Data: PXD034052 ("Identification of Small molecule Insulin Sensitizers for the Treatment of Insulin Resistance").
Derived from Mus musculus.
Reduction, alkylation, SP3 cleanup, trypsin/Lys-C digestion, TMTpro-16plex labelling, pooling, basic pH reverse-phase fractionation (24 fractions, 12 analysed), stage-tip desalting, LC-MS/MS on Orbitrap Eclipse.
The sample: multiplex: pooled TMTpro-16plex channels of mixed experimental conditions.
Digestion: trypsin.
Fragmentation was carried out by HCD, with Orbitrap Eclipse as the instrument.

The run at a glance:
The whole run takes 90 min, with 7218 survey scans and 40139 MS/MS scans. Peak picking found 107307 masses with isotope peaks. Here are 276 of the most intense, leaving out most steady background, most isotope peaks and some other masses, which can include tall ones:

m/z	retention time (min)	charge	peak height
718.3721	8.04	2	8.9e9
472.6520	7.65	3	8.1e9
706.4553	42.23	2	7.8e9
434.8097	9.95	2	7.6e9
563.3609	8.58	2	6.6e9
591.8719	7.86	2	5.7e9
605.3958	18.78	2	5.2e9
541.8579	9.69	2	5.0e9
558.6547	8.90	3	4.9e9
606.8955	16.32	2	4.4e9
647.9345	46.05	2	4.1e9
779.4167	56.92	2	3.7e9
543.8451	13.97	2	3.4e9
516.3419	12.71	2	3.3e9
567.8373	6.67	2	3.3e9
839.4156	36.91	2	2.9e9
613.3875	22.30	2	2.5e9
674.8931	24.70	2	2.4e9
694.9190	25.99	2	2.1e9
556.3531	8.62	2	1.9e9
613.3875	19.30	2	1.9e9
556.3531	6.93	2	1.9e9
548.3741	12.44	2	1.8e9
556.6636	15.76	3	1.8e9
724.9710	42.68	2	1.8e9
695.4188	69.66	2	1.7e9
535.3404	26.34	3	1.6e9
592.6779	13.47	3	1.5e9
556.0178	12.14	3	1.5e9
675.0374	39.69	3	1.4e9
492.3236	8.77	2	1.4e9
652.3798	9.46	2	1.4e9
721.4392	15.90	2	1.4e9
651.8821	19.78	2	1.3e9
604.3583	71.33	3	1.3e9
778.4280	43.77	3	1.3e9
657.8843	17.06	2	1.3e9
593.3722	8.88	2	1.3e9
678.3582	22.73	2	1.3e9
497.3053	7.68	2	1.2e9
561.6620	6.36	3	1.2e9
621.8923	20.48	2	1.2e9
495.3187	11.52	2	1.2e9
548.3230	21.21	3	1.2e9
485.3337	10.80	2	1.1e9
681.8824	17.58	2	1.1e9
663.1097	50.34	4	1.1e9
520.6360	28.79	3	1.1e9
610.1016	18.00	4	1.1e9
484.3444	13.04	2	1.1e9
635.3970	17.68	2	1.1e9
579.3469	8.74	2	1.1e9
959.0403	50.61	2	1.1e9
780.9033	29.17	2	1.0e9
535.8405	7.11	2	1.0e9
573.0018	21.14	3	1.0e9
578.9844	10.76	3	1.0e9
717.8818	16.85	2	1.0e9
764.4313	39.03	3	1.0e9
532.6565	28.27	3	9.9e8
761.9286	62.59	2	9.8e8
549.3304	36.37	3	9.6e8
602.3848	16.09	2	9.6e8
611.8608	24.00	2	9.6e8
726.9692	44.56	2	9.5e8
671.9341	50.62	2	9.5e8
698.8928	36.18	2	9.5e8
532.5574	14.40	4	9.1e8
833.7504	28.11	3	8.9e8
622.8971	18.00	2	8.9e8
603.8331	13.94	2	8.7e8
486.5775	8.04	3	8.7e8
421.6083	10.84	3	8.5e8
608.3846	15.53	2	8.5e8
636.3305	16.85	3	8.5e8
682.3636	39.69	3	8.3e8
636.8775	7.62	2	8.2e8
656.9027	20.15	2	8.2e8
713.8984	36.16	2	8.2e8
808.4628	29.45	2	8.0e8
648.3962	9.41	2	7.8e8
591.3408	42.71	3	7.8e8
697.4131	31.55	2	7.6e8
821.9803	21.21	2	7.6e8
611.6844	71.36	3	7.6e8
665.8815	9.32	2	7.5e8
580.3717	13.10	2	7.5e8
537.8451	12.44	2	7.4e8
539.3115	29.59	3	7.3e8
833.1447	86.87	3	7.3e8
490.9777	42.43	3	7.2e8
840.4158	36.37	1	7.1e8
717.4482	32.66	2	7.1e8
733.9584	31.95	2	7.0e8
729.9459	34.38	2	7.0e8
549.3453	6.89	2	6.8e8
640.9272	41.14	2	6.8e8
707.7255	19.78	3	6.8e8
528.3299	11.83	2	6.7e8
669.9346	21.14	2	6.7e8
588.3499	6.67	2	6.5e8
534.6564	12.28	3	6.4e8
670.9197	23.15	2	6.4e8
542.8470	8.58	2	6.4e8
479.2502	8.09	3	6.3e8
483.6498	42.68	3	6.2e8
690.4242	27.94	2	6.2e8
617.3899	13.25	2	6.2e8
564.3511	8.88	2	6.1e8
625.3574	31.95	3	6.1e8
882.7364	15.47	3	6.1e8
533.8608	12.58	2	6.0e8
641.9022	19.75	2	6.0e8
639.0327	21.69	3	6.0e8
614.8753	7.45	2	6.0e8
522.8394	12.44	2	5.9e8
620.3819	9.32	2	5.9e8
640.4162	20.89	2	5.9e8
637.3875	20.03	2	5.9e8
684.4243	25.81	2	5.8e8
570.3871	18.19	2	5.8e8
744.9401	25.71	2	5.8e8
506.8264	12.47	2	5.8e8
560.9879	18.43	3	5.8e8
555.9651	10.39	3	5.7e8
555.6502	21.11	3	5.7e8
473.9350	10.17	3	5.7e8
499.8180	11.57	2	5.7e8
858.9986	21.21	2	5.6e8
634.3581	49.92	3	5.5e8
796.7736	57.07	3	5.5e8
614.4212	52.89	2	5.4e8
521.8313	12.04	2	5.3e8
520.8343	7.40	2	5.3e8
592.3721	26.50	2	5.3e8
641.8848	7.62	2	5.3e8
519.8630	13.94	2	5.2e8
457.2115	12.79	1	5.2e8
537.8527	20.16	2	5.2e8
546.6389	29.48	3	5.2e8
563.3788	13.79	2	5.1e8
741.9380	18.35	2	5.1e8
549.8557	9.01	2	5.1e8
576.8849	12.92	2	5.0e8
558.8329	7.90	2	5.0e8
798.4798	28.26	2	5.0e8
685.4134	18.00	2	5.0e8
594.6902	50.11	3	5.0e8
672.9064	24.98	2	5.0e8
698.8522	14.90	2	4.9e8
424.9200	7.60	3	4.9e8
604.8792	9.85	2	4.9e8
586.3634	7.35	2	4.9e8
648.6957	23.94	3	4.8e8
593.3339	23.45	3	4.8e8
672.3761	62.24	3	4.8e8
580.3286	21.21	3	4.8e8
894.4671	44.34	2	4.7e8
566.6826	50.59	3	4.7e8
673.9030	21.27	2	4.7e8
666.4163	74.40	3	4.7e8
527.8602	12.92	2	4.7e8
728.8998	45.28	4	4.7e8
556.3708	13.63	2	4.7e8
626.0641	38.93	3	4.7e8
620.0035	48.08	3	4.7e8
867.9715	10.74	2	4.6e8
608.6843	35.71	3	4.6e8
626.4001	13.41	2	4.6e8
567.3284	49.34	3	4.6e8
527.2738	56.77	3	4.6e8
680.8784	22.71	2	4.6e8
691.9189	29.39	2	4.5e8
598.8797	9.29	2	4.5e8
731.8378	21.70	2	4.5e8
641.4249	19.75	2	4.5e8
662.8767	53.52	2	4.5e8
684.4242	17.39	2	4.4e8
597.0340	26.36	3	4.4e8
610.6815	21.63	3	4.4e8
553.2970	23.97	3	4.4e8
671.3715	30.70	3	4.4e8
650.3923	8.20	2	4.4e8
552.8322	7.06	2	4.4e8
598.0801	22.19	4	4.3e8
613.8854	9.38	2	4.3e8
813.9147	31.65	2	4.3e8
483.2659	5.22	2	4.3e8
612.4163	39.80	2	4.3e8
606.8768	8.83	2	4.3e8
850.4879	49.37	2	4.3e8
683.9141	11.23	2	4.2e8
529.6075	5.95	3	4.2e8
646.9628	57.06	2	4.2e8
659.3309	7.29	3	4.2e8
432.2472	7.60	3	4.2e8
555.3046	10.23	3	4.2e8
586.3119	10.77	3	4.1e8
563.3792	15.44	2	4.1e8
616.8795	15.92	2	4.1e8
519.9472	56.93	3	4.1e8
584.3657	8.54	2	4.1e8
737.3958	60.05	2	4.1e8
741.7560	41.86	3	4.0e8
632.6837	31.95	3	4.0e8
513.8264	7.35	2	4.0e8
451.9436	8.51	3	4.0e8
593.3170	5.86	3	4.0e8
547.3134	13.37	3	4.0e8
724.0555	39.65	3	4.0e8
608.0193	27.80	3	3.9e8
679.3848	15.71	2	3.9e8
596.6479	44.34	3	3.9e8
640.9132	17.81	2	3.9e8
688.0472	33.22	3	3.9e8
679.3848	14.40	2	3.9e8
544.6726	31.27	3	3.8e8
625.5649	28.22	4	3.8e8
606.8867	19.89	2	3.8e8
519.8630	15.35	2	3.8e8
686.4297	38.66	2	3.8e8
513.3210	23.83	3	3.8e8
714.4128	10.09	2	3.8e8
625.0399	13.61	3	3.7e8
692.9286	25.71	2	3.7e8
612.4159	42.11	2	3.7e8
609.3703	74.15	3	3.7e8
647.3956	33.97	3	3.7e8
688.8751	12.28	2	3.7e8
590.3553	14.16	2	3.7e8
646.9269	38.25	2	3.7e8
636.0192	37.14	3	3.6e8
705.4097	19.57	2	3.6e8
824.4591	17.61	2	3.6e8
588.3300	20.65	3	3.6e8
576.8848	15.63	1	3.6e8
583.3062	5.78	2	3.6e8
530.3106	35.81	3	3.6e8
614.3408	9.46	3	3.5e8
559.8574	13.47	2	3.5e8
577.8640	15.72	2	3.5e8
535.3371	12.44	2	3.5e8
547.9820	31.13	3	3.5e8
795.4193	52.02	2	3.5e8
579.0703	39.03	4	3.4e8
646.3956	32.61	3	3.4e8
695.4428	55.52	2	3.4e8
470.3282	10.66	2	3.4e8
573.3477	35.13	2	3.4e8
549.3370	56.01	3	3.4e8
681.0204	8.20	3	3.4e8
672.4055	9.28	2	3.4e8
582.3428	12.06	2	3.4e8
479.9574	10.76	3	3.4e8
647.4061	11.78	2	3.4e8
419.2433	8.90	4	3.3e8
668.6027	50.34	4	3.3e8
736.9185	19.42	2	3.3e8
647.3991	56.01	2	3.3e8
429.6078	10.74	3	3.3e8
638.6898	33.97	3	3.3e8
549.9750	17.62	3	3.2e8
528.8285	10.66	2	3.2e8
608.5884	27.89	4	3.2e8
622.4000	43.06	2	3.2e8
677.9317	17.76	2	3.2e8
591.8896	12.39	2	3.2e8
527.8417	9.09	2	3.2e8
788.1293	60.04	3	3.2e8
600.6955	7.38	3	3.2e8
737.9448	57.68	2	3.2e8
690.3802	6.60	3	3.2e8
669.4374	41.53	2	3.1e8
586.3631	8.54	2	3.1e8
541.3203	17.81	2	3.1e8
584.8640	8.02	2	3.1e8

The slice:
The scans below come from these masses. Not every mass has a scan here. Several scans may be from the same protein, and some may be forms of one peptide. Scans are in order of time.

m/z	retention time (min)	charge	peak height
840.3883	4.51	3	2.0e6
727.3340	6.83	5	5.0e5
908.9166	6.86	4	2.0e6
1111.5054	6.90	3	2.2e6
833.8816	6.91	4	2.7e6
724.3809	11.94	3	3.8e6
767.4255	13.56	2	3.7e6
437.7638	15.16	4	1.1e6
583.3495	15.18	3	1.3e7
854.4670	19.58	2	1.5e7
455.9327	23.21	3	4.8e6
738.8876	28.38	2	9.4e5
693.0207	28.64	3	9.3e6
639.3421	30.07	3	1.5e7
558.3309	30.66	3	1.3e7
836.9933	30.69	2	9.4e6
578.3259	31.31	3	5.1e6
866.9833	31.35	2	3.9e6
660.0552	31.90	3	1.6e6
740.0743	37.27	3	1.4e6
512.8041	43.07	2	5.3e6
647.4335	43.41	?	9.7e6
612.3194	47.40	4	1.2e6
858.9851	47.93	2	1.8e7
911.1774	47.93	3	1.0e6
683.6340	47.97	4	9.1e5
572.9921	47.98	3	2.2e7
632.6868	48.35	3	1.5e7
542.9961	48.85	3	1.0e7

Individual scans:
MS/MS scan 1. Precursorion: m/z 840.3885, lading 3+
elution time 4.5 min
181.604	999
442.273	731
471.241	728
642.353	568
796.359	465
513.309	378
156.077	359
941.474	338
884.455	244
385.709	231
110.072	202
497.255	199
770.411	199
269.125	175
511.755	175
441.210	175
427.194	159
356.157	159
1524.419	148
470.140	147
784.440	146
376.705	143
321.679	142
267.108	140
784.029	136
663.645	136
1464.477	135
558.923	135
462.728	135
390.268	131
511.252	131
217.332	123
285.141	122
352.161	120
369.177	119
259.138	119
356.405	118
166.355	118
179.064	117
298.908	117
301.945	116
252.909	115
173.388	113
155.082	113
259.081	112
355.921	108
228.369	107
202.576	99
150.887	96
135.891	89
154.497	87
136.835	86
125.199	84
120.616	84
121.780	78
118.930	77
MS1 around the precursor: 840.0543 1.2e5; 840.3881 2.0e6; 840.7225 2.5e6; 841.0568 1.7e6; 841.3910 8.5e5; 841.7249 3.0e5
Suggested sequence: (tmtpro)-HAEQNGPVDGQGDNPGSQAAEH
Probability correct: 90%
Annotated peaks:
| m/z | ion |
|---|---|
| 110.07 | imm. H |
| 155.08 | int. GP |
| 156.08 | y1 |
| 267.11 | y2-H2O |
| 269.13 | y5-H2O^2 |
| 321.68 | b3^2 |
| 356.16 | y3 |
| 369.18 | int. GPVD |
| 376.71 | b4-H2O^2 |
| 385.71 | b4^2 |
| 427.19 | y4 |
| 441.21 | int. PGSQA |
| 442.27 | b1 |
| 462.73 | b6-NH3^2 |
| 471.24 | b6^2 |
| 511.25 | b7-NH3^2 |
| 513.31 | b2 |
| 642.35 | b3 |
| 770.41 | b4 |
| 796.36 | y8 |
| 884.46 | b5 |
| 941.47 | b6 |

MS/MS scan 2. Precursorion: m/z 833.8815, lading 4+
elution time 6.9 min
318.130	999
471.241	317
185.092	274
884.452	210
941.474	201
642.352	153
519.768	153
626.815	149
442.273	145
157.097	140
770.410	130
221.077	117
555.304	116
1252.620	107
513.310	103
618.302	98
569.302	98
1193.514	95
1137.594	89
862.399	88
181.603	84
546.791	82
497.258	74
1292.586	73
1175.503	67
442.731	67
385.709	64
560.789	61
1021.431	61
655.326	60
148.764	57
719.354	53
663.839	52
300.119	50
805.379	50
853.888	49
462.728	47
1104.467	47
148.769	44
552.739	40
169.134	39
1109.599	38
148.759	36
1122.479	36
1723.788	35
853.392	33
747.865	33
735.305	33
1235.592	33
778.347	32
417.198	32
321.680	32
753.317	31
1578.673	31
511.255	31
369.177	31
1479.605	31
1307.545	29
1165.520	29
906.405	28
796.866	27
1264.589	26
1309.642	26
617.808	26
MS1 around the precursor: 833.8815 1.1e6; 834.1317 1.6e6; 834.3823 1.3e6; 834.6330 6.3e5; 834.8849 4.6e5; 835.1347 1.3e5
Compared with scan 1, the neutral mass is about 813.35 Da heavier. Shared peaks include that scan's b2, b3, b3^2, b4, b4^2, b5, b6 and b6^2.
Suggested sequence: (tmtpro)-HAEQNGPVDGQGDNPGSQAAEHGADTAVPSD
Probability correct: 99%
Annotated peaks:
| m/z | ion |
|---|---|
| 157.10 | int. PS-CO |
| 185.09 | int. PS |
| 221.08 | y2 |
| 300.12 | y3-H2O |
| 318.13 | y3 |
| 321.68 | b3^2 |
| 369.18 | int. GPVD |
| 385.71 | b4^2 |
| 417.20 | y4 |
| 442.27 | b1 |
| 442.73 | b5^2 |
| 462.73 | b6-NH3^2 |
| 471.24 | b6^2 |
| 511.26 | b7-NH3^2 |
| 513.31 | b2 |
| 519.77 | b7^2 |
| 560.79 | b8-NH3^2 |
| 569.30 | b8^2 |
| 617.81 | b9-H2O^2 |
| 618.30 | b9-NH3^2 |
| 626.82 | b9^2 |
| 642.35 | b3 |
| 655.33 | b10^2 |
| 719.35 | b11^2 |
| 747.87 | b12^2 |
| 770.41 | b4 |
| 796.87 | b13-NH3^2 |
| 805.38 | b13^2 |
| 853.39 | b23^3 |
| 853.89 | b14-NH3^2 |
| 862.40 | b14^2 |
| 884.45 | b5 |
| 941.47 | b6 |
| 1109.60 | a8 |
| 1137.59 | b8 |
| 1235.59 | b9-NH3 |
| 1252.62 | b9 |
| 1309.64 | b10 |
| 1723.79 | b14 |

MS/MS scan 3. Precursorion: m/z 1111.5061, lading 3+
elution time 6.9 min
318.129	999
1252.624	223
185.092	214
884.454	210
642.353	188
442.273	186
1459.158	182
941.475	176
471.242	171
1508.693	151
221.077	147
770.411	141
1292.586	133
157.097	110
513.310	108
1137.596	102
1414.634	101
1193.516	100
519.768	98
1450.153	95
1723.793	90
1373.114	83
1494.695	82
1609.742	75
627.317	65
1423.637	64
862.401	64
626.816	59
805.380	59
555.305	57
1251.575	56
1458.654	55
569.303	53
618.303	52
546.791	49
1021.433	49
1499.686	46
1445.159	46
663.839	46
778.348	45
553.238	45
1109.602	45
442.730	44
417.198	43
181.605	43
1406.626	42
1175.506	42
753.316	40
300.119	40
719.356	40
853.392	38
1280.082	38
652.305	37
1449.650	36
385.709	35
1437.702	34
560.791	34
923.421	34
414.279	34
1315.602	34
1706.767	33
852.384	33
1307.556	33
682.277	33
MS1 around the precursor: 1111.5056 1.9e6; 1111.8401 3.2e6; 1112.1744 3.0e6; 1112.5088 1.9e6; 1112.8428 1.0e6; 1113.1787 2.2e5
Same neutral mass as scan 2, in a different charge state and at about the same time. Recurring here: scan 2's b9^2, b11^2, b13^2, b14, b14^2, y2, y3 and y4.
Suggested sequence: (tmtpro)-HAEQNGPVDGQGDNPGSQAAEHGADTAVPSD
Probability correct: 99%
Annotated peaks:
| m/z | ion |
|---|---|
| 157.10 | int. PS-CO |
| 185.09 | int. PS |
| 221.08 | y2 |
| 300.12 | y3-H2O |
| 318.13 | y3 |
| 385.71 | b4^2 |
| 414.28 | a1 |
| 417.20 | y4 |
| 442.27 | b1 |
| 442.73 | b5^2 |
| 471.24 | b6^2 |
| 513.31 | b2 |
| 519.77 | b7^2 |
| 560.79 | b8-NH3^2 |
| 569.30 | b8^2 |
| 618.30 | b9-NH3^2 |
| 626.82 | b9^2 |
| 627.32 | b9^2 13C |
| 642.35 | b3 |
| 719.36 | b11^2 |
| 770.41 | b4 |
| 805.38 | b13^2 |
| 853.39 | b14-H2O^2 |
| 862.40 | b14^2 |
| 884.45 | b5 |
| 941.48 | b6 |
| 1109.60 | a8 |
| 1137.60 | b8 |
| 1252.62 | b9 |
| 1414.63 | b26-NH3^2 |
| 1437.70 | b11 |
| 1449.65 | b27-H2O^2 |
| 1450.15 | b27-NH3^2 |
| 1458.65 | b27^2 |
| 1459.16 | b27^2 13C |
| 1499.69 | b28-NH3^2 |
| 1609.74 | b13 |
| 1706.77 | b14-NH3 |
| 1723.79 | b14 |

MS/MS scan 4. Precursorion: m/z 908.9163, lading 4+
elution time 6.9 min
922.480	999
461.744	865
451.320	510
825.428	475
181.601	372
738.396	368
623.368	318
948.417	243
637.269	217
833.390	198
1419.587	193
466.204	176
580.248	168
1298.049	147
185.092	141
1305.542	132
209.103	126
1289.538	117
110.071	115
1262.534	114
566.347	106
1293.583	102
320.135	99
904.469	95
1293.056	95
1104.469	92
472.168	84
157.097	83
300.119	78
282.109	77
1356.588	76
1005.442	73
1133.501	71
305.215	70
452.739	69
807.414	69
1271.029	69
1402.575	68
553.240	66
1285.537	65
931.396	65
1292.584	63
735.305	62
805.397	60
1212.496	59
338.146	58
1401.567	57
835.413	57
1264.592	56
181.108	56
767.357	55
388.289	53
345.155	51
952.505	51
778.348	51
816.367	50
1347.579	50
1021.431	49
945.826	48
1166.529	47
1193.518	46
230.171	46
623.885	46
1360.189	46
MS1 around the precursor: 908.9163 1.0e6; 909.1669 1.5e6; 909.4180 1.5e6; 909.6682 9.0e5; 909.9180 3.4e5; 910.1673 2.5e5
Suggested sequence: HAEQNGPVDGQGDNPGSQAAEHGADTAVPSDGDK(tmtpro)
Probability correct: 99%
Annotated peaks:
| m/z | ion |
|---|---|
| 110.07 | imm. H |
| 157.10 | int. PS-CO |
| 181.11 | a2 |
| 185.09 | int. PS |
| 209.10 | b2 |
| 282.11 | int. PSD-H2O |
| 300.12 | int. PSD |
| 305.22 | whole tag |
| 320.14 | b3-H2O |
| 338.15 | b3 |
| 451.32 | y1 |
| 452.74 | y6-H2O^2 |
| 461.74 | y6^2 |
| 466.20 | b4 |
| 472.17 | int. PSDGD |
| 566.35 | y2 |
| 580.25 | b5 |
| 623.37 | y3 |
| 637.27 | b6 |
| 738.40 | y4 |
| 805.40 | a8 |
| 807.41 | y5-H2O |
| 816.37 | b8-NH3 |
| 825.43 | y5 |
| 833.39 | b8 |
| 904.47 | y6-H2O |
| 922.48 | y6 |
| 931.40 | b9-NH3 |
| 948.42 | b9 |
| 1005.44 | b10 |
| 1021.43 | b21-H2O^2 |
| 1133.50 | b11 |
| 1271.03 | b26^2 |
| 1298.05 | b27-NH3^2 |
| 1305.54 | b13 |
| 1347.58 | b28-NH3^2 |
| 1401.57 | b14-H2O |
| 1402.58 | b14-NH3 |
| 1419.59 | b14 |

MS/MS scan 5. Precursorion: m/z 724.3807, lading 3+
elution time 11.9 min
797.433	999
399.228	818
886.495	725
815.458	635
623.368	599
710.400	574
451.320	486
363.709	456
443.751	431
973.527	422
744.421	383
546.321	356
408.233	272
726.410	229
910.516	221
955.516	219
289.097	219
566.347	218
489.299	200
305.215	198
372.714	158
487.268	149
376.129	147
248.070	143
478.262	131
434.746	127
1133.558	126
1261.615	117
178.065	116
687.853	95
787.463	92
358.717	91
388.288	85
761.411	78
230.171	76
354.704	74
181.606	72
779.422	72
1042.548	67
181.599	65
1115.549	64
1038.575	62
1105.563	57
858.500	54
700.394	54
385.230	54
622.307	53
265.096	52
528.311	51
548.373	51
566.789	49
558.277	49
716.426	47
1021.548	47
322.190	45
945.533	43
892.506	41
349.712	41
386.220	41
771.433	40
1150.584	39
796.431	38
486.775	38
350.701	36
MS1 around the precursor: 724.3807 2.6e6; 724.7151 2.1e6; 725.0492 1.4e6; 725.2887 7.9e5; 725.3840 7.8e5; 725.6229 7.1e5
Suggested sequence: (tmtpro)-PSGPTAASC(cam)QLSSGDK(tmtpro)
Probability correct: 99%
Annotated peaks:
| m/z | ion |
|---|---|
| 248.07 | int. SC(cam) |
| 289.10 | int. C(cam)Q |
| 305.22 | whole tag |
| 376.13 | int. SC(cam)Q |
| 451.32 | y1 |
| 489.30 | b2 |
| 528.31 | b3-H2O |
| 546.32 | b3 |
| 566.35 | y2 |
| 623.37 | y3 |
| 710.40 | y4 |
| 716.43 | a5 |
| 726.41 | b5-H2O |
| 744.42 | b5 |
| 779.42 | y5-H2O |
| 787.46 | a6 |
| 797.43 | y5 |
| 815.46 | b6 |
| 858.50 | a7 |
| 886.50 | b7 |
| 892.51 | y6-H2O |
| 910.52 | y6 |
| 945.53 | a8 |
| 955.52 | b8-H2O |
| 973.53 | b8 |
| 1021.55 | y7-NH3 |
| 1038.58 | y7 |
| 1105.56 | a9 |
| 1115.55 | b9-H2O |
| 1133.56 | b9 |
| 1261.62 | b10 |

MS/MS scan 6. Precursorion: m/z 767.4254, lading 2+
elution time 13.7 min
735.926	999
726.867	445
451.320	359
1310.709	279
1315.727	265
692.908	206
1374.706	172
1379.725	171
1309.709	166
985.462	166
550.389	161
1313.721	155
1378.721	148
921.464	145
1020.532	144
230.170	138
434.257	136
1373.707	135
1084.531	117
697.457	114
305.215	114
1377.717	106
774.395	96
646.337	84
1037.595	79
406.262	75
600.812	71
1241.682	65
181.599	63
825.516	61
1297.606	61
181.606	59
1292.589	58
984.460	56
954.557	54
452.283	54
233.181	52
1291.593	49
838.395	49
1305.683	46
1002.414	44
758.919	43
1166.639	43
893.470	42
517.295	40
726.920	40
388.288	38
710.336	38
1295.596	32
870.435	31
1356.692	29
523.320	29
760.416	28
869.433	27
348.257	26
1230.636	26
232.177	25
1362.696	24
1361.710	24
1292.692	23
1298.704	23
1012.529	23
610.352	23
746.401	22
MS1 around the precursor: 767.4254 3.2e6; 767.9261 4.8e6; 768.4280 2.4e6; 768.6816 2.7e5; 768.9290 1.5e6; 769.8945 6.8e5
Suggested sequence: (tmtpro)-FASSGDDVK(tmtpro)
Probability correct: 90%
Annotated peaks:
| m/z | ion |
|---|---|
| 305.22 | whole tag |
| 451.32 | y1 |
| 452.28 | b1 |
| 523.32 | b2 |
| 550.39 | y2 |
| 610.35 | b3 |
| 869.43 | b6 |
| 984.46 | b7 |
Probably mixed in: (tmtpro)-EM(ox)EQFVK(tmtpro) [z=2] - y3 697.46, b3 710.34, y4 825.52, b4 838.40, y5 954.56, b5 985.46, b6 1084.53

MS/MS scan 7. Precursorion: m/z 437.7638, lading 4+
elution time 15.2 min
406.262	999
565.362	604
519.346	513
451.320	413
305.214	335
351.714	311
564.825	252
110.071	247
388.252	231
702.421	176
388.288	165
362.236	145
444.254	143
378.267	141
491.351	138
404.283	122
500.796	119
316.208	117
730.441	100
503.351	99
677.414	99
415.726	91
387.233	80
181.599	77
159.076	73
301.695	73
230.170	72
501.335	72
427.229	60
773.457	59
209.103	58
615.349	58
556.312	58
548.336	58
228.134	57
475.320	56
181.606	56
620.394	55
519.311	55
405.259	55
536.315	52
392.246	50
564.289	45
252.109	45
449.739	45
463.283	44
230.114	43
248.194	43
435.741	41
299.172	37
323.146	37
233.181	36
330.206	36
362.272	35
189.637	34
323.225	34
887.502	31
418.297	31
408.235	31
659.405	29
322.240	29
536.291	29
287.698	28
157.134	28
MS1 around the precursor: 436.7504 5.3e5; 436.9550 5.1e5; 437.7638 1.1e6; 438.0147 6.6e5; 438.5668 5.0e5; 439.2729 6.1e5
Suggested sequence: (tmtpro)-TLTGALNAHNK(tmtpro)
Probability correct: 99%
Annotated peaks:
| m/z | ion |
|---|---|
| 110.07 | imm. H |
| 159.08 | int. TG |
| 209.10 | int. AH |
| 228.13 | int. LN |
| 230.11 | int. TGA |
| 252.11 | int. HN |
| 299.17 | int. ALN |
| 305.21 | whole tag |
| 323.15 | int. NAH |
| 351.71 | y3^2 |
| 378.27 | a1 |
| 387.23 | y4^2 |
| 406.26 | b1 |
| 435.74 | y5-NH3^2 |
| 444.25 | y5^2 |
| 451.32 | y1 |
| 491.35 | a2 |
| 500.80 | y6^2 |
| 501.34 | b2-H2O |
| 519.35 | b2 |
| 536.32 | y7^2 |
| 548.34 | y2-NH3 |
| 556.31 | y8-NH3^2 |
| 564.83 | y8^2 |
| 565.36 | y2 |
| 615.35 | y9^2 |
| 620.39 | b3 |
| 659.41 | b4-H2O |
| 677.41 | b4 |
| 702.42 | y3 |
| 730.44 | b5-H2O |
| 773.46 | y4 |
| 887.50 | y5 |

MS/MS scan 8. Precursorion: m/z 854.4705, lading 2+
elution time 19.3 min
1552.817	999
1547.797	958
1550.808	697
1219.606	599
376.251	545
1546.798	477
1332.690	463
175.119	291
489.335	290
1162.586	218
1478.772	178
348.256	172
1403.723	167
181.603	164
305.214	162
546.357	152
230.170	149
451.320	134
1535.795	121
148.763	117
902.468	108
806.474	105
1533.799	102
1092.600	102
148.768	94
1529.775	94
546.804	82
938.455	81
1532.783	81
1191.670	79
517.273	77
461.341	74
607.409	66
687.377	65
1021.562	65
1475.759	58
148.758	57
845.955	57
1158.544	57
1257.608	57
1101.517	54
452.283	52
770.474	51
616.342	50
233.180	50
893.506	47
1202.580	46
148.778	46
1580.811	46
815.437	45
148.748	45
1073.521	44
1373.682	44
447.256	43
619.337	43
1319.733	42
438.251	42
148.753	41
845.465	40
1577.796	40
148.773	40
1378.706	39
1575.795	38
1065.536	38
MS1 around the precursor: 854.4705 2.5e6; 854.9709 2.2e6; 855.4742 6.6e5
Suggested sequence: (tmtpro)-AIGPYSQAVQVDR
Probability correct: 99%
Annotated peaks:
| m/z | ion |
|---|---|
| 175.12 | y1 |
| 305.21 | whole tag |
| 348.26 | a1 |
| 376.25 | b1 |
| 461.34 | a2 |
| 489.34 | b2 |
| 517.27 | y4 |
| 546.36 | b3 |
| 616.34 | y5 |
| 687.38 | y6 |
| 806.47 | b5 |
| 815.44 | y7 |
| 845.47 | prec-H2O^2 |
| 845.96 | prec-NH3^2 |
| 893.51 | b6 |
| 902.47 | y8 |
| 1021.56 | b7 |
| 1065.54 | y9 |
| 1092.60 | b8 |
| 1162.59 | y10 |
| 1191.67 | b9 |
| 1202.58 | y11-NH3 |
| 1219.61 | y11 |
| 1319.73 | b10 |
| 1332.69 | y12 |

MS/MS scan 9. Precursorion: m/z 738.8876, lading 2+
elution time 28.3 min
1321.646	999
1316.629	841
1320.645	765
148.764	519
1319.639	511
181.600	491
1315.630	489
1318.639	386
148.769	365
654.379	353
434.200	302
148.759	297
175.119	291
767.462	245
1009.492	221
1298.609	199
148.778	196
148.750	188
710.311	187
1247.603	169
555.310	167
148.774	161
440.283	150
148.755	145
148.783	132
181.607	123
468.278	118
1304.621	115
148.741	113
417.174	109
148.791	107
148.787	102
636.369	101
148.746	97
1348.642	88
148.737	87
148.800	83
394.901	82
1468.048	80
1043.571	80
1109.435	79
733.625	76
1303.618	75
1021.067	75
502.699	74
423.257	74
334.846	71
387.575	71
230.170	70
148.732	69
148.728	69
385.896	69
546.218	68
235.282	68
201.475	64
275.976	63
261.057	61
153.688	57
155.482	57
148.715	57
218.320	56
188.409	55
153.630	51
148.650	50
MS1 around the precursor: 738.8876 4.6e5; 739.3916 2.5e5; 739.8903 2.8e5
Suggested sequence: (tmtpro)-YSVIFESGDR
Probability correct: 99%
Annotated peaks:
| m/z | ion |
|---|---|
| 175.12 | y1 |
| 417.17 | y4-NH3 |
| 434.20 | y4 |
| 440.28 | a1 |
| 468.28 | b1 |
| 546.22 | y5-NH3 |
| 555.31 | b2 |
| 636.37 | b3-H2O |
| 654.38 | b3 |
| 710.31 | y6 |
| 767.46 | b4 |
| 1009.49 | y9 |
| 1043.57 | b6 |

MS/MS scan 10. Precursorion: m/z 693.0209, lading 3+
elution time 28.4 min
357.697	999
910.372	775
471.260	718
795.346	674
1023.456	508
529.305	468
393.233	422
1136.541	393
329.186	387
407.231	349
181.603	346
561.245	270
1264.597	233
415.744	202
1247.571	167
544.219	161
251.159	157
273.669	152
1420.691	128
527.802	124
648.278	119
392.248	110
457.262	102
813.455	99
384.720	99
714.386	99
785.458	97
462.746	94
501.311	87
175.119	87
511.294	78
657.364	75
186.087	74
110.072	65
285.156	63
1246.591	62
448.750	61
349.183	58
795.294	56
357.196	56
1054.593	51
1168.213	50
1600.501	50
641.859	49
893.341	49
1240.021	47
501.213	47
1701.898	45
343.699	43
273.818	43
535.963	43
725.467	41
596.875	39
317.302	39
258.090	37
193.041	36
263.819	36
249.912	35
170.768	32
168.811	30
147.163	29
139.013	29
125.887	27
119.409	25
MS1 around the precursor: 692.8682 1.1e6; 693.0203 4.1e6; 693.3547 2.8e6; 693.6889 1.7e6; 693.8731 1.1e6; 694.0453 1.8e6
Suggested sequence: (tmtpro)-SHQGVQLIDFSPC(cam)ER
Probability correct: 99%
Annotated peaks:
| m/z | ion |
|---|---|
| 110.07 | imm. H |
| 175.12 | y1 |
| 186.09 | int. QG |
| 258.09 | int. PC(cam) |
| 285.16 | int. QGV |
| 329.19 | b3^2 |
| 349.18 | b4-NH3^2 |
| 357.70 | b4^2 |
| 392.25 | b1 |
| 407.23 | b5^2 |
| 462.75 | b6-NH3^2 |
| 471.26 | b6^2 |
| 501.31 | a2 |
| 511.29 | b2-H2O |
| 527.80 | b7^2 |
| 529.31 | b2 |
| 544.22 | y4-NH3 |
| 561.25 | y4 |
| 641.86 | b9^2 |
| 648.28 | y5 |
| 657.36 | b3 |
| 714.39 | b4 |
| 785.46 | a5 |
| 795.35 | y6 |
| 813.46 | b5 |
| 893.34 | y7-NH3 |
| 910.37 | y7 |
| 1023.46 | y8 |
| 1054.59 | b7 |
| 1136.54 | y9 |
| 1246.59 | y10-H2O |
| 1247.57 | y10-NH3 |
| 1264.60 | y10 |
| 1420.69 | y12 |

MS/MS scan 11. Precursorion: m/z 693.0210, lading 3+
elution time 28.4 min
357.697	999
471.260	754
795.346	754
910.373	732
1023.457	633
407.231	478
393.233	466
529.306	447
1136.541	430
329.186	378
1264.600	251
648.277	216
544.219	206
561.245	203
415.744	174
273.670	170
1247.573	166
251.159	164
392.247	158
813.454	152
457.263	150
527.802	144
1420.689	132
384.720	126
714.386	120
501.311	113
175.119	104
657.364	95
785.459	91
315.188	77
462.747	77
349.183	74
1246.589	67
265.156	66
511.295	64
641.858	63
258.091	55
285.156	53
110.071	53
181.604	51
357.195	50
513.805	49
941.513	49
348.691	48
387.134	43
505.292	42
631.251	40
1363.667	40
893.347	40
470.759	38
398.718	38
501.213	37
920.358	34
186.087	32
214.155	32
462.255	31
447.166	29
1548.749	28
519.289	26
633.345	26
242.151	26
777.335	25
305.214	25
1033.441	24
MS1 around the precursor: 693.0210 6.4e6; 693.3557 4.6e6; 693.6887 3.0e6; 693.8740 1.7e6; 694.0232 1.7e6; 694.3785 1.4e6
The same precursor as scan 10 and at about the same time. Recurring here: that scan's y4, y5, y6, y7, y8, y9, y10 and y12.
Suggested sequence: (tmtpro)-SHQGVQLIDFSPC(cam)ER
Probability correct: 99%
Annotated peaks:
| m/z | ion |
|---|---|
| 110.07 | imm. H |
| 175.12 | y1 |
| 186.09 | int. QG |
| 214.16 | int. QL-CO |
| 242.15 | int. QL |
| 258.09 | int. PC(cam) |
| 265.16 | b2^2 |
| 285.16 | int. QGV |
| 305.21 | whole tag |
| 329.19 | b3^2 |
| 348.69 | b4-H2O^2 |
| 349.18 | b4-NH3^2 |
| 357.70 | b4^2 |
| 387.13 | int. PC(cam)E |
| 392.25 | b1 |
| 398.72 | b5-NH3^2 |
| 407.23 | b5^2 |
| 447.17 | y3-NH3 |
| 462.26 | b6-H2O^2 |
| 462.75 | b6-NH3^2 |
| 471.26 | b6^2 |
| 501.31 | a2 |
| 511.30 | b2-H2O |
| 519.29 | b7-NH3^2 |
| 527.80 | b7^2 |
| 529.31 | b2 |
| 544.22 | y4-NH3 |
| 561.25 | y4 |
| 631.25 | y5-NH3 |
| 633.35 | b9-NH3^2 |
| 641.86 | b9^2 |
| 648.28 | y5 |
| 657.36 | b3 |
| 714.39 | b4 |
| 777.34 | y6-H2O |
| 785.46 | a5 |
| 795.35 | y6 |
| 813.45 | b5 |
| 893.35 | y7-NH3 |
| 910.37 | y7 |
| 941.51 | b6 |
| 1023.46 | y8 |
| 1136.54 | y9 |
| 1246.59 | y10-H2O |
| 1247.57 | y10-NH3 |
| 1264.60 | y10 |
| 1363.67 | y11 |
| 1420.69 | y12 |
| 1548.75 | y13 |

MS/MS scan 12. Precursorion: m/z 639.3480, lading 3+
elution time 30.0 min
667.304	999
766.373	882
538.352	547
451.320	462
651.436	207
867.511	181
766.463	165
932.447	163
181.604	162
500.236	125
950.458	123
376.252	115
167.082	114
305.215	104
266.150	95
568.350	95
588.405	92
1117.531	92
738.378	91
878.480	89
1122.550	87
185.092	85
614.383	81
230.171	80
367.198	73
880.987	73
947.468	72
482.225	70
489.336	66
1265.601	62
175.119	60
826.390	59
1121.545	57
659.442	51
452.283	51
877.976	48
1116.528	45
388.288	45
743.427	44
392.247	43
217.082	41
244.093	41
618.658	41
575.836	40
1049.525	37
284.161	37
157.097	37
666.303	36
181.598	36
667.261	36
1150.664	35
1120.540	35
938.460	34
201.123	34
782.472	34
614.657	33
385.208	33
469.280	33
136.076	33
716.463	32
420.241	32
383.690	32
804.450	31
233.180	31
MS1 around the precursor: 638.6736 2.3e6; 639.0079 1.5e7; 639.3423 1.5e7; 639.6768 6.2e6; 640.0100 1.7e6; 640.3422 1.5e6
Suggested sequence: (tmtpro)-SC(cam)DVPSVTDLSK(tmtpro)
Probability correct: 99%
Annotated peaks:
| m/z | ion |
|---|---|
| 157.10 | int. PS-CO |
| 167.08 | int. PS-H2O |
| 185.09 | int. PS |
| 201.12 | int. VT |
| 217.08 | int. TD |
| 266.15 | int. VPS-H2O |
| 284.16 | int. VPS |
| 305.22 | whole tag |
| 385.21 | int. PSVT |
| 392.25 | b1 |
| 451.32 | y1 |
| 500.24 | int. PSVTD |
| 538.35 | y2 |
| 575.84 | y8^2 |
| 651.44 | y3 |
| 667.30 | b3 |
| 738.38 | a4 |
| 766.37 | b4 |
| 766.46 | y4 |
| 867.51 | y5 |
| 932.45 | b6-H2O |
| 950.46 | b6 |
| 1049.53 | b7 |
| 1150.66 | y8 |
| 1265.60 | b9 |

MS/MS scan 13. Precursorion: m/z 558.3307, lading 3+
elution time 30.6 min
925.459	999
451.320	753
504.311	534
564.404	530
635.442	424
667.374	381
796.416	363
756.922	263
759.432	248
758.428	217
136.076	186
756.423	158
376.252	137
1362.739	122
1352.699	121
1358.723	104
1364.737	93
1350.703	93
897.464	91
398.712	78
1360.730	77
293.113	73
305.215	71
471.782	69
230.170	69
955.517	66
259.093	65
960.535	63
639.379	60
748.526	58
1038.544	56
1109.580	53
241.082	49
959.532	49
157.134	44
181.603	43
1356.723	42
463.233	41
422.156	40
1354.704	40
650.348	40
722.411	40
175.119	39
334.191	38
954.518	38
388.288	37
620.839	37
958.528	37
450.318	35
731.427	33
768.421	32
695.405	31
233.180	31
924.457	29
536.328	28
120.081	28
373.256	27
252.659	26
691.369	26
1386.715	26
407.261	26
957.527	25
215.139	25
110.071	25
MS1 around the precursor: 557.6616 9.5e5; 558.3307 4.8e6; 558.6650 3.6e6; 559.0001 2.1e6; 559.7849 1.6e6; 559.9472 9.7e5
Suggested sequence: (tmtpro)-AQYEEIALK(tmtpro)
Probability correct: 99%
Annotated peaks:
| m/z | ion |
|---|---|
| 136.08 | imm. Y |
| 241.08 | int. EE-H2O |
| 259.09 | int. EE |
| 293.11 | int. YE |
| 305.22 | whole tag |
| 376.25 | b1 |
| 422.16 | int. YEE |
| 451.32 | y1 |
| 504.31 | b2 |
| 564.40 | y2 |
| 635.44 | y3 |
| 639.38 | a3 |
| 650.35 | b3-NH3 |
| 667.37 | b3 |
| 748.53 | y4 |
| 768.42 | a4 |
| 796.42 | b4 |
| 897.46 | a5 |
| 925.46 | b5 |
| 1038.54 | b6 |
| 1109.58 | b7 |

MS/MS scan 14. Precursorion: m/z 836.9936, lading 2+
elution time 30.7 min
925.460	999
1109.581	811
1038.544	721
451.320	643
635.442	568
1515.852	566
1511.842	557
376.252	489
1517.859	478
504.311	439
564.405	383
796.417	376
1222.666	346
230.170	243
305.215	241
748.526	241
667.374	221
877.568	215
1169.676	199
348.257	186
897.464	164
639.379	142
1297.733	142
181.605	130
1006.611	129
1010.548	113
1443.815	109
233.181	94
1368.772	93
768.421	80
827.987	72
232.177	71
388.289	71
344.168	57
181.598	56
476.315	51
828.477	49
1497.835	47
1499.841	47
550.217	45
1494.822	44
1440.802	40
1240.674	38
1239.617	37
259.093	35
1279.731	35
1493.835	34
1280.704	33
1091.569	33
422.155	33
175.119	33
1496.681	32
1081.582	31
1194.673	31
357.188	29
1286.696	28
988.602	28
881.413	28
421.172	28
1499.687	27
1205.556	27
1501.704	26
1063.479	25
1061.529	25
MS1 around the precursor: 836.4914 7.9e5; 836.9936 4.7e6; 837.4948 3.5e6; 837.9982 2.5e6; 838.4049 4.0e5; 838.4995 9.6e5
Same neutral mass as scan 13, in a different charge state and at about the same time. The peaks in common include scan 13's b4, b5, b6, b7, y1, y2, y3 and y4.
Suggested sequence: (tmtpro)-AQYEEIALK(tmtpro)
Probability correct: 99%
Annotated peaks:
| m/z | ion |
|---|---|
| 259.09 | int. EE |
| 305.22 | whole tag |
| 348.26 | a1 |
| 376.25 | b1 |
| 421.17 | int. QYE |
| 422.16 | int. YEE |
| 451.32 | y1 |
| 476.32 | a2 |
| 504.31 | b2 |
| 550.22 | int. QYEE |
| 564.41 | y2 |
| 635.44 | y3 |
| 639.38 | a3 |
| 667.37 | b3 |
| 748.53 | y4 |
| 768.42 | a4 |
| 796.42 | b4 |
| 827.99 | prec-H2O^2 |
| 828.48 | prec-NH3^2 |
| 877.57 | y5 |
| 897.46 | a5 |
| 925.46 | b5 |
| 988.60 | y6-H2O |
| 1006.61 | y6 |
| 1010.55 | a6 |
| 1038.54 | b6 |
| 1081.58 | a7 |
| 1091.57 | b7-H2O |
| 1109.58 | b7 |
| 1169.68 | y7 |
| 1194.67 | a8 |
| 1222.67 | b8 |
| 1279.73 | y8-H2O |
| 1280.70 | y8-NH3 |
| 1297.73 | y8 |

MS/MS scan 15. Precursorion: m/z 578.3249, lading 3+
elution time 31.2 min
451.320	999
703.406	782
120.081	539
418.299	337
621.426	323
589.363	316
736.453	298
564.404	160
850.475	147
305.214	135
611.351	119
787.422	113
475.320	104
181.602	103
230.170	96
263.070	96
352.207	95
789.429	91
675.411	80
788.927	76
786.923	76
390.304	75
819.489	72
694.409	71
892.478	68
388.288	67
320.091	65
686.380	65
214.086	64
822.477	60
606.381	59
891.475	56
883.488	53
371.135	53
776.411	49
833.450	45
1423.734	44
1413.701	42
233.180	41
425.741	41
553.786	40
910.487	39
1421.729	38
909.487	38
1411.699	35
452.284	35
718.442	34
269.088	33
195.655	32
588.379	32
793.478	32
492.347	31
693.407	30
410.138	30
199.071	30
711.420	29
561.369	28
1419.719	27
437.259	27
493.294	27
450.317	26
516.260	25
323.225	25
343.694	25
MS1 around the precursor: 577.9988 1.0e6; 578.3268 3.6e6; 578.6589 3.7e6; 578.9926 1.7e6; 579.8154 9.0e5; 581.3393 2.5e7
Suggested sequence: (tmtpro)-IGNNFM(ox)DGLK(tmtpro)
Probability correct: 99%
Annotated peaks:
| m/z | ion |
|---|---|
| 120.08 | imm. F |
| 263.07 | int. M(ox)D |
| 305.21 | whole tag |
| 320.09 | int. M(ox)DG |
| 390.30 | a1 |
| 410.14 | int. FM(ox)D |
| 418.30 | b1 |
| 451.32 | y1 |
| 475.32 | b2 |
| 561.37 | a3 |
| 564.40 | y2 |
| 589.36 | b3 |
| 621.43 | y3 |
| 675.41 | a4 |
| 686.38 | b4-NH3 |
| 703.41 | b4 |
| 718.44 | y4-H2O |
| 736.45 | y4 |
| 819.49 | y5-CH4SO |
| 822.48 | a5 |
| 833.45 | b5-NH3 |
| 850.48 | b5 |
| 883.49 | y5 |

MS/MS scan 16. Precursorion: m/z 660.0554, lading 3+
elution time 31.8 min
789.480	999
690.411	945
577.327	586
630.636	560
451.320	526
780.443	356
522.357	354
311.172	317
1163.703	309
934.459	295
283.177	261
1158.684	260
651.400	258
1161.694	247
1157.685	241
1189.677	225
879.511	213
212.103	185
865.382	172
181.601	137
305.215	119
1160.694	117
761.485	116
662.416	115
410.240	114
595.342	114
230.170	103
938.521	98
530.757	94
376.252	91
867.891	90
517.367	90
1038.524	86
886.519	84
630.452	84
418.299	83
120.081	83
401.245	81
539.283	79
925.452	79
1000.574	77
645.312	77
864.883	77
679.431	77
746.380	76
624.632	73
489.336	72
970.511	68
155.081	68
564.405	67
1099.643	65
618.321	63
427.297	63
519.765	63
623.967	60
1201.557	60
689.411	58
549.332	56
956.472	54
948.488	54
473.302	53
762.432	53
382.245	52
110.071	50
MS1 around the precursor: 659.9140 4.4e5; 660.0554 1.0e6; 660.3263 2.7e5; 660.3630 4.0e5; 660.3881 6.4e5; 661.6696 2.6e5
Suggested sequence: (tmtpro)-SGQLVPGGVVEEAK(tmtpro)
Probability correct: 99%
Annotated peaks:
| m/z | ion |
|---|---|
| 155.08 | int. PG |
| 212.10 | int. PGG |
| 305.22 | whole tag |
| 311.17 | int. VPGG |
| 410.24 | int. PGGVV |
| 451.32 | y1 |
| 522.36 | y2 |
| 539.28 | int. PGGVVE |
| 549.33 | a3 |
| 577.33 | b3 |
| 595.34 | y9^2 |
| 651.40 | y3 |
| 662.42 | a4 |
| 690.41 | b4 |
| 761.49 | a5 |
| 762.43 | y4-H2O |
| 780.44 | y4 |
| 789.48 | b5 |
| 879.51 | y5 |
| 1000.57 | b8 |
| 1099.64 | b9 |
| 1189.68 | y9 |

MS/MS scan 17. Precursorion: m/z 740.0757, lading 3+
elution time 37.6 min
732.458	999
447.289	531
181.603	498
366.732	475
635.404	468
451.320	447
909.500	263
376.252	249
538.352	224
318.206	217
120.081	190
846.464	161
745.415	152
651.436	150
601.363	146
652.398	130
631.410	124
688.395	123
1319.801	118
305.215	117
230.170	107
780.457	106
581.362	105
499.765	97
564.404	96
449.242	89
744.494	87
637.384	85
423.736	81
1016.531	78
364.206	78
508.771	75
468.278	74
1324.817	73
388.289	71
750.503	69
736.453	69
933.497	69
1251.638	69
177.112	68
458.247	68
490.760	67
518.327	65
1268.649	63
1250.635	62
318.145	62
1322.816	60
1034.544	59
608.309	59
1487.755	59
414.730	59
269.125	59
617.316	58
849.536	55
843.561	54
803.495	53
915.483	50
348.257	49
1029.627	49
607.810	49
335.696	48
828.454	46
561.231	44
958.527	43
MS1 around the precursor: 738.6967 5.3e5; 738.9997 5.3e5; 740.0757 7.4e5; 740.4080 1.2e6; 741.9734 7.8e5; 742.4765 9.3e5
Suggested sequence: (tmtpro)-AAPGSGTSTFSFAPPSK(tmtpro)
Probability correct: 99%
Annotated peaks:
| m/z | ion |
|---|---|
| 120.08 | imm. F |
| 305.22 | whole tag |
| 318.21 | y3^2 |
| 348.26 | a1 |
| 366.73 | y4^2 |
| 376.25 | b1 |
| 447.29 | b2 |
| 451.32 | y1 |
| 538.35 | y2 |
| 601.36 | b4 |
| 635.40 | y3 |
| 688.40 | b5 |
| 732.46 | y4 |
| 745.42 | b6 |
| 803.50 | y5 |
| 828.45 | b7-H2O |
| 846.46 | b7 |
| 915.48 | b8-H2O |
| 933.50 | b8 |
| 1016.53 | b9-H2O |
| 1034.54 | b9 |
| 1250.64 | b11-H2O |
| 1251.64 | b11-H2O 13C |
| 1268.65 | b11 |

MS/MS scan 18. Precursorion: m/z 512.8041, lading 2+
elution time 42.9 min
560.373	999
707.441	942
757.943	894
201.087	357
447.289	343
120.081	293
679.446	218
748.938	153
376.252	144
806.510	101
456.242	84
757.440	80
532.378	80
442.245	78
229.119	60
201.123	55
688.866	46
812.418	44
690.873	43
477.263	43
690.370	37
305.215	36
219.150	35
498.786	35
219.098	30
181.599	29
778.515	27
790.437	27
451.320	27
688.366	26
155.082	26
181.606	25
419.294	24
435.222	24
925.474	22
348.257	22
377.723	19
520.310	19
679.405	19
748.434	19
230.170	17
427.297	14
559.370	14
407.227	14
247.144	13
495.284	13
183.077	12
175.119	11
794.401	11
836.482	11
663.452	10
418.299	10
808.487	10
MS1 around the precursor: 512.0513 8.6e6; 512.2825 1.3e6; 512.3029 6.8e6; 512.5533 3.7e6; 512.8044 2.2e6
Suggested sequence: (tmtpro)-AALFVEA
Probability correct: 90%
Annotated peaks:
| m/z | ion |
|---|---|
| 120.08 | imm. F |
| 201.09 | y2-H2O |
| 201.12 | int. VE-CO |
| 219.10 | y2 |
| 219.15 | int. FV-CO |
| 229.12 | int. VE |
| 247.14 | int. FV |
| 305.22 | whole tag |
| 348.26 | a1 |
| 376.25 | b1 |
| 419.29 | a2 |
| 447.29 | b2 |
| 532.38 | a3 |
| 560.37 | b3 |
| 679.45 | a4 |
| 707.44 | b4 |
| 778.52 | a5 |
| 806.51 | b5 |

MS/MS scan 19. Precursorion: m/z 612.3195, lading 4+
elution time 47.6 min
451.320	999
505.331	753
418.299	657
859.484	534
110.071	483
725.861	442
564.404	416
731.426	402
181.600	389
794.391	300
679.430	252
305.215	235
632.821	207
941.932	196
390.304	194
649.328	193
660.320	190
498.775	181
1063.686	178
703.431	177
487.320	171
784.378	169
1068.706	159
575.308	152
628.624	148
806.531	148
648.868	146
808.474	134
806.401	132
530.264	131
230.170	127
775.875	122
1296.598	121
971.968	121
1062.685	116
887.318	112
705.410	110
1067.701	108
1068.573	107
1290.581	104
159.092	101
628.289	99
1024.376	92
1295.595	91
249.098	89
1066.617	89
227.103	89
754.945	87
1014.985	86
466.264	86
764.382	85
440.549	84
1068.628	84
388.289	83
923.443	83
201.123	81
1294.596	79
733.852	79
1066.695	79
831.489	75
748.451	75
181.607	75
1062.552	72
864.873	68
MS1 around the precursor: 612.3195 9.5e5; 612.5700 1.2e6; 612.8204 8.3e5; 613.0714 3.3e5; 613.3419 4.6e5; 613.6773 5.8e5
Suggested sequence: (tmtpro)-ISPEQHWDFTAEDLK(tmtpro) with a sodium ion in place of a proton (+21.982 Da); the site is not settled
Probability correct: 90%
Annotated peaks:
| m/z | ion |
|---|---|
| 110.07 | imm. H |
| 159.09 | imm. W |
| 227.10 | int. PE |
| 305.22 | whole tag |
| 390.30 | a1 |
| 418.30 | b1 |
| 451.32 | y1 |
| 487.32 | b2-H2O |
| 498.78 | b6^2 |
| 505.33 | b2 |
| 564.40 | y2 |
| 632.82 | y8^2 |
| 660.32 | b8^2 |
| 679.43 | y3 |
| 703.43 | a4 |
| 725.86 | y9^2 |
| 731.43 | b4 |
| 733.85 | b9^2 |
| 784.38 | b10^2 |
| 794.39 | y10^2 |
| 808.47 | y4 |
| 831.49 | a5 |
| 859.48 | b5 |
| 941.93 | b13^2 |
| 1014.99 | y14^2 |

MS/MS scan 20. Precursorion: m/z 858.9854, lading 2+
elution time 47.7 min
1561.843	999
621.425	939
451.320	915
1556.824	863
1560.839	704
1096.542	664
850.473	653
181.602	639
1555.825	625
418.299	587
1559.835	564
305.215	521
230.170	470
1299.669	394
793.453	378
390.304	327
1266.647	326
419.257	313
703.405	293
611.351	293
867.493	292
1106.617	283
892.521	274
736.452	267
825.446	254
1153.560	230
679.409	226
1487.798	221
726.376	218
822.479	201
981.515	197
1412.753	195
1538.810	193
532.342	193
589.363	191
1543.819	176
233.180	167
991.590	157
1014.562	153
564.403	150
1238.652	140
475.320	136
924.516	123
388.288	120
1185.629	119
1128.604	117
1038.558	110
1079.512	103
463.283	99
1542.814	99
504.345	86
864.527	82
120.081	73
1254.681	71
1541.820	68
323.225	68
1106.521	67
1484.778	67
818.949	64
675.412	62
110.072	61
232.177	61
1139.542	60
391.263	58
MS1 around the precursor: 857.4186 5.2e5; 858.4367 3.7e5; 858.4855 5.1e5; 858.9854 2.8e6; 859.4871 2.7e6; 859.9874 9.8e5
Relative to scan 15, the neutral mass is about 16.00 Da lighter. Shared peaks include scan 15's b2, b3, b4, b5, y1, y2, y3 and y4. Moved by the same mass: scan 15's y5 to 867.49.
Suggested sequence: (tmtpro)-IGNNFMDGLK(tmtpro)
Probability correct: 99%
Annotated peaks:
| m/z | ion |
|---|---|
| 120.08 | imm. F |
| 305.22 | whole tag |
| 390.30 | a1 |
| 418.30 | b1 |
| 451.32 | y1 |
| 475.32 | b2 |
| 564.40 | y2 |
| 589.36 | b3 |
| 621.43 | y3 |
| 675.41 | a4 |
| 703.41 | b4 |
| 736.45 | y4 |
| 822.48 | a5 |
| 850.47 | b5 |
| 867.49 | y5 |
| 981.52 | b6 |
| 1014.56 | y6 |
| 1079.51 | b7-NH3 |
| 1096.54 | b7 |
| 1128.60 | y7 |
| 1153.56 | b8 |
| 1238.65 | a9 |
| 1266.65 | b9 |
| 1299.67 | y9 |

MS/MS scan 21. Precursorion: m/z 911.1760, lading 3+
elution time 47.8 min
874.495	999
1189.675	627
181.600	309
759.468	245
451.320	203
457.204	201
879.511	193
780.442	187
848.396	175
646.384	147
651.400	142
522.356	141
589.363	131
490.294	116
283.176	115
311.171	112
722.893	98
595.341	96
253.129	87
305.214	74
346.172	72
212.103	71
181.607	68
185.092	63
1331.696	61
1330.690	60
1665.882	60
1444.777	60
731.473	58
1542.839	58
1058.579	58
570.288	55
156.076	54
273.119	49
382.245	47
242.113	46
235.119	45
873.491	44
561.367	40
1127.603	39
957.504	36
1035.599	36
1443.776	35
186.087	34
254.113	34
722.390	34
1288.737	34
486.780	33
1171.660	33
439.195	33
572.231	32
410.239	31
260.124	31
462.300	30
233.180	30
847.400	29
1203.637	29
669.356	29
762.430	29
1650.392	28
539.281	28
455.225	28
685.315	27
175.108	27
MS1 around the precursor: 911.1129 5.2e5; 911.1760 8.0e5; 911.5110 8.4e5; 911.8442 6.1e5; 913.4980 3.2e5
Compared with scan 16, the neutral mass is about 753.36 Da heavier. The peaks in common include that scan's y1, y2, y3, y4, y5, y9 and y9^2. Shifted by that mass: that scan's b3 to 1330.69 (b11 here), b4 to 1443.78 (b12 here), b5 to 1542.84 (b13 here).
Suggested sequence: (tmtpro)-GQVGLDPSSGQLVPGGVVEEAK(tmtpro)
Probability correct: 99%
Annotated peaks:
| m/z | ion |
|---|---|
| 185.09 | int. PS |
| 186.09 | int. GQ |
| 212.10 | int. PGG |
| 273.12 | int. SGQ |
| 305.21 | whole tag |
| 311.17 | int. VPGG |
| 410.24 | int. PGGVV |
| 451.32 | y1 |
| 457.20 | int. PSSGQ |
| 462.30 | a2 |
| 490.29 | b2 |
| 522.36 | y2 |
| 539.28 | int. PGGVVE |
| 561.37 | a3 |
| 570.29 | int. PSSGQL |
| 589.36 | b3 |
| 595.34 | y9^2 |
| 646.38 | b4 |
| 651.40 | y3 |
| 731.47 | a5 |
| 759.47 | b5 |
| 762.43 | y4-H2O |
| 780.44 | y4 |
| 874.50 | b6 |
| 879.51 | y5 |
| 1035.60 | y7 |
| 1058.58 | b8 |
| 1127.60 | b9-H2O |
| 1171.66 | y9-H2O |
| 1189.68 | y9 |
| 1288.74 | y10 |
| 1330.69 | b11 |
| 1331.70 | b11 13C |
| 1443.78 | b12 |
| 1444.78 | b12 13C |
| 1542.84 | b13 |

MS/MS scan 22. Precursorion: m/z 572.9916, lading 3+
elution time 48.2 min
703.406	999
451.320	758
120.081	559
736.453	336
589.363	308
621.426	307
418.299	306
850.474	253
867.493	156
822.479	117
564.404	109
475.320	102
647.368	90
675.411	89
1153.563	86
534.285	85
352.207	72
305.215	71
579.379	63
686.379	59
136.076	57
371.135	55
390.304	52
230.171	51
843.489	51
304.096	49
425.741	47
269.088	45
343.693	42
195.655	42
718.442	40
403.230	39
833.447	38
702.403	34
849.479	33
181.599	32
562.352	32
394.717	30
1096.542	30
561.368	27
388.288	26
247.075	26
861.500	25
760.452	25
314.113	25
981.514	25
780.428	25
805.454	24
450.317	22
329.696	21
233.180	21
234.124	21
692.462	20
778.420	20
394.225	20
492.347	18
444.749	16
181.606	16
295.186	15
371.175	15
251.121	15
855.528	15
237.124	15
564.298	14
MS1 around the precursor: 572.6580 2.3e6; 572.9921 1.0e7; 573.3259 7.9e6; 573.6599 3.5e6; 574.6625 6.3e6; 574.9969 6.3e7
Same neutral mass as scan 20, in a different charge state. The peaks in common include that scan's b6, b7, b8, y1, y2, y3, y4 and y5.
Suggested sequence: (tmtpro)-IGNNFMDGLK(tmtpro)
Probability correct: 99%
Annotated peaks:
| m/z | ion |
|---|---|
| 120.08 | imm. F |
| 247.08 | int. MD |
| 304.10 | int. MDG |
| 305.22 | whole tag |
| 390.30 | a1 |
| 418.30 | b1 |
| 425.74 | y5-NH3^2 |
| 451.32 | y1 |
| 475.32 | b2 |
| 561.37 | a3 |
| 564.40 | y2 |
| 589.36 | b3 |
| 621.43 | y3 |
| 675.41 | a4 |
| 686.38 | b4-NH3 |
| 703.41 | b4 |
| 718.44 | y4-H2O |
| 736.45 | y4 |
| 822.48 | a5 |
| 833.45 | b5-NH3 |
| 849.48 | y5-H2O |
| 850.47 | b5 |
| 867.49 | y5 |
| 981.51 | b6 |
| 1096.54 | b7 |
| 1153.56 | b8 |
Probably mixed in: (tmtpro)-NDLITYLQK(tmtpro) [z=3] - b2 534.29, y2 579.38, b3 647.37, y3 692.46, b4 760.45, y4 855.53, b5 861.50

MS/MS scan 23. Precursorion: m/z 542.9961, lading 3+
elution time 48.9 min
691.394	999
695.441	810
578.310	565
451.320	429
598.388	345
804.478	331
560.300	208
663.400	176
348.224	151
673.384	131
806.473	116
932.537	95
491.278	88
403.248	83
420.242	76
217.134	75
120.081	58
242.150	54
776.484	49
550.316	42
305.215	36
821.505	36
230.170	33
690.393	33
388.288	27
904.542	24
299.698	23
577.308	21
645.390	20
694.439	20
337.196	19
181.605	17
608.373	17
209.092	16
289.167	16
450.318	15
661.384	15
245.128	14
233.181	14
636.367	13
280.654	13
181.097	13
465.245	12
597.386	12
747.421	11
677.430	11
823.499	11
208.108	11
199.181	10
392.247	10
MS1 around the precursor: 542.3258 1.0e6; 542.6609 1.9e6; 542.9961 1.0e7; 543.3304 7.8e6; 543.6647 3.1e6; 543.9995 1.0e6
Suggested sequence: (tmtpro)-DASLLQPFK(tmtpro)
Probability correct: 99%
Annotated peaks:
| m/z | ion |
|---|---|
| 120.08 | imm. F |
| 217.13 | int. PF-CO |
| 242.15 | int. LQ |
| 245.13 | int. PF |
| 299.70 | y2^2 |
| 305.22 | whole tag |
| 348.22 | y3^2 |
| 392.25 | a1 |
| 403.25 | y8^3 |
| 420.24 | b1 |
| 451.32 | y1 |
| 491.28 | b2 |
| 550.32 | a3 |
| 560.30 | b3-H2O |
| 578.31 | b3 |
| 598.39 | y2 |
| 663.40 | a4 |
| 673.38 | b4-H2O |
| 677.43 | y3-H2O |
| 691.39 | b4 |
| 695.44 | y3 |
| 776.48 | a5 |
| 804.48 | b5 |
| 806.47 | y4-NH3 |
| 823.50 | y4 |
| 904.54 | a6 |
| 932.54 | b6 |

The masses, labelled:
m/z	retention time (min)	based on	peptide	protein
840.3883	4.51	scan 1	(tmtpro)-HAEQNGPVDGQGDNPGSQAAEH	Hspa4
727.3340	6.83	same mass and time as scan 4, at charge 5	HAEQNGPVDGQGDNPGSQAAEHGADTAVPSDGDK(tmtpro)	Hspa4
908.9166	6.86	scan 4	HAEQNGPVDGQGDNPGSQAAEHGADTAVPSDGDK(tmtpro)	Hspa4
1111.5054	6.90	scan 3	(tmtpro)-HAEQNGPVDGQGDNPGSQAAEHGADTAVPSD	Hspa4
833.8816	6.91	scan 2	(tmtpro)-HAEQNGPVDGQGDNPGSQAAEHGADTAVPSD	Hspa4
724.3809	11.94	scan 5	(tmtpro)-PSGPTAASC(cam)QLSSGDK(tmtpro)	Nup214
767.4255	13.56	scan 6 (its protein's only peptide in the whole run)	(tmtpro)-FASSGDDVK(tmtpro)	Nedd1 (rests on one peptide)
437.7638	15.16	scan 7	(tmtpro)-TLTGALNAHNK(tmtpro)	Wdr11
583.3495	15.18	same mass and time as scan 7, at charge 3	(tmtpro)-TLTGALNAHNK(tmtpro)	Wdr11
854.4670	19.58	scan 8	(tmtpro)-AIGPYSQAVQVDR	Rida
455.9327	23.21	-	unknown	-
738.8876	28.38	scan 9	(tmtpro)-YSVIFESGDR	Eif3b
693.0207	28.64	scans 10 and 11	(tmtpro)-SHQGVQLIDFSPC(cam)ER	Eif3b
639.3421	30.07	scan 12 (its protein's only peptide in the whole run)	(tmtpro)-SC(cam)DVPSVTDLSK(tmtpro)	Sash1 (rests on one peptide)
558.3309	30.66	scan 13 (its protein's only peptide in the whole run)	(tmtpro)-AQYEEIALK(tmtpro)	Krt71 (or a close relative), a contaminant (rests on one peptide)
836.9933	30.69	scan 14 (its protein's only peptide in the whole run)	(tmtpro)-AQYEEIALK(tmtpro)	Krt71 (or a close relative), a contaminant (rests on one peptide)
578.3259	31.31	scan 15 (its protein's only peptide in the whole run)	(tmtpro)-IGNNFM(ox)DGLK(tmtpro)	Cnn1 (rests on one peptide)
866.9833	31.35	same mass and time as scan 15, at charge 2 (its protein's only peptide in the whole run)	(tmtpro)-IGNNFM(ox)DGLK(tmtpro)	Cnn1 (rests on one peptide)
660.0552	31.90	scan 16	(tmtpro)-SGQLVPGGVVEEAK(tmtpro)	Rida
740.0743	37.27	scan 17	(tmtpro)-AAPGSGTSTFSFAPPSK(tmtpro)	Nup214
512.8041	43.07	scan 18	(tmtpro)-AALFVEA	Wdr11
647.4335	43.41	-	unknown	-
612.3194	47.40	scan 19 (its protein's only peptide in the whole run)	(tmtpro)-ISPEQHWDFTAEDLK(tmtpro) + a sodium ion in place of a proton (+21.982 Da) (site open)	Map2k4 (rests on one peptide)
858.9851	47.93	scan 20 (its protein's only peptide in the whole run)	(tmtpro)-IGNNFMDGLK(tmtpro)	Cnn1 (rests on one peptide)
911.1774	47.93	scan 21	(tmtpro)-GQVGLDPSSGQLVPGGVVEEAK(tmtpro)	Rida
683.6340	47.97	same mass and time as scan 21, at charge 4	(tmtpro)-GQVGLDPSSGQLVPGGVVEEAK(tmtpro)	Rida
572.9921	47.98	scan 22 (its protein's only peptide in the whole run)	(tmtpro)-IGNNFMDGLK(tmtpro)	Cnn1 (rests on one peptide)
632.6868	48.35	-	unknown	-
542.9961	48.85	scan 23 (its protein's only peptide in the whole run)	(tmtpro)-DASLLQPFK(tmtpro)	Nadk (rests on one peptide)

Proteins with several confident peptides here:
- Scans 1, 2, 3 and 4: 3 peptides of Heat shock 70 kDa protein 4 (Hspa4, Q61316). These scans cover residues 800-833 of its 841 residues.
- Scans 5 and 17: 2 peptides of Nuclear pore complex protein Nup214 (Nup214, Q80U93). These scans cover residues 509-525 and 1180-1195 of its 2085 residues.
- Scans 7 and 18: 2 peptides of WD repeat-containing protein 11 (Wdr11, Q8K1X1). These scans cover residues 14-24 and 1152-1158 of its 1223 residues.
- Scans 8, 16 and 21: 3 peptides of 2-iminobutanoate/2-iminopropanoate deaminase (Rida, P52760). These scans cover residues 17-29 and 35-56 of its 135 residues.
- Scans 9, 10 and 11: 2 peptides of Eukaryotic translation initiation factor 3 subunit B (Eif3b, Q8JZQ9). These scans cover residues 295-304 and 361-375 of its 803 residues.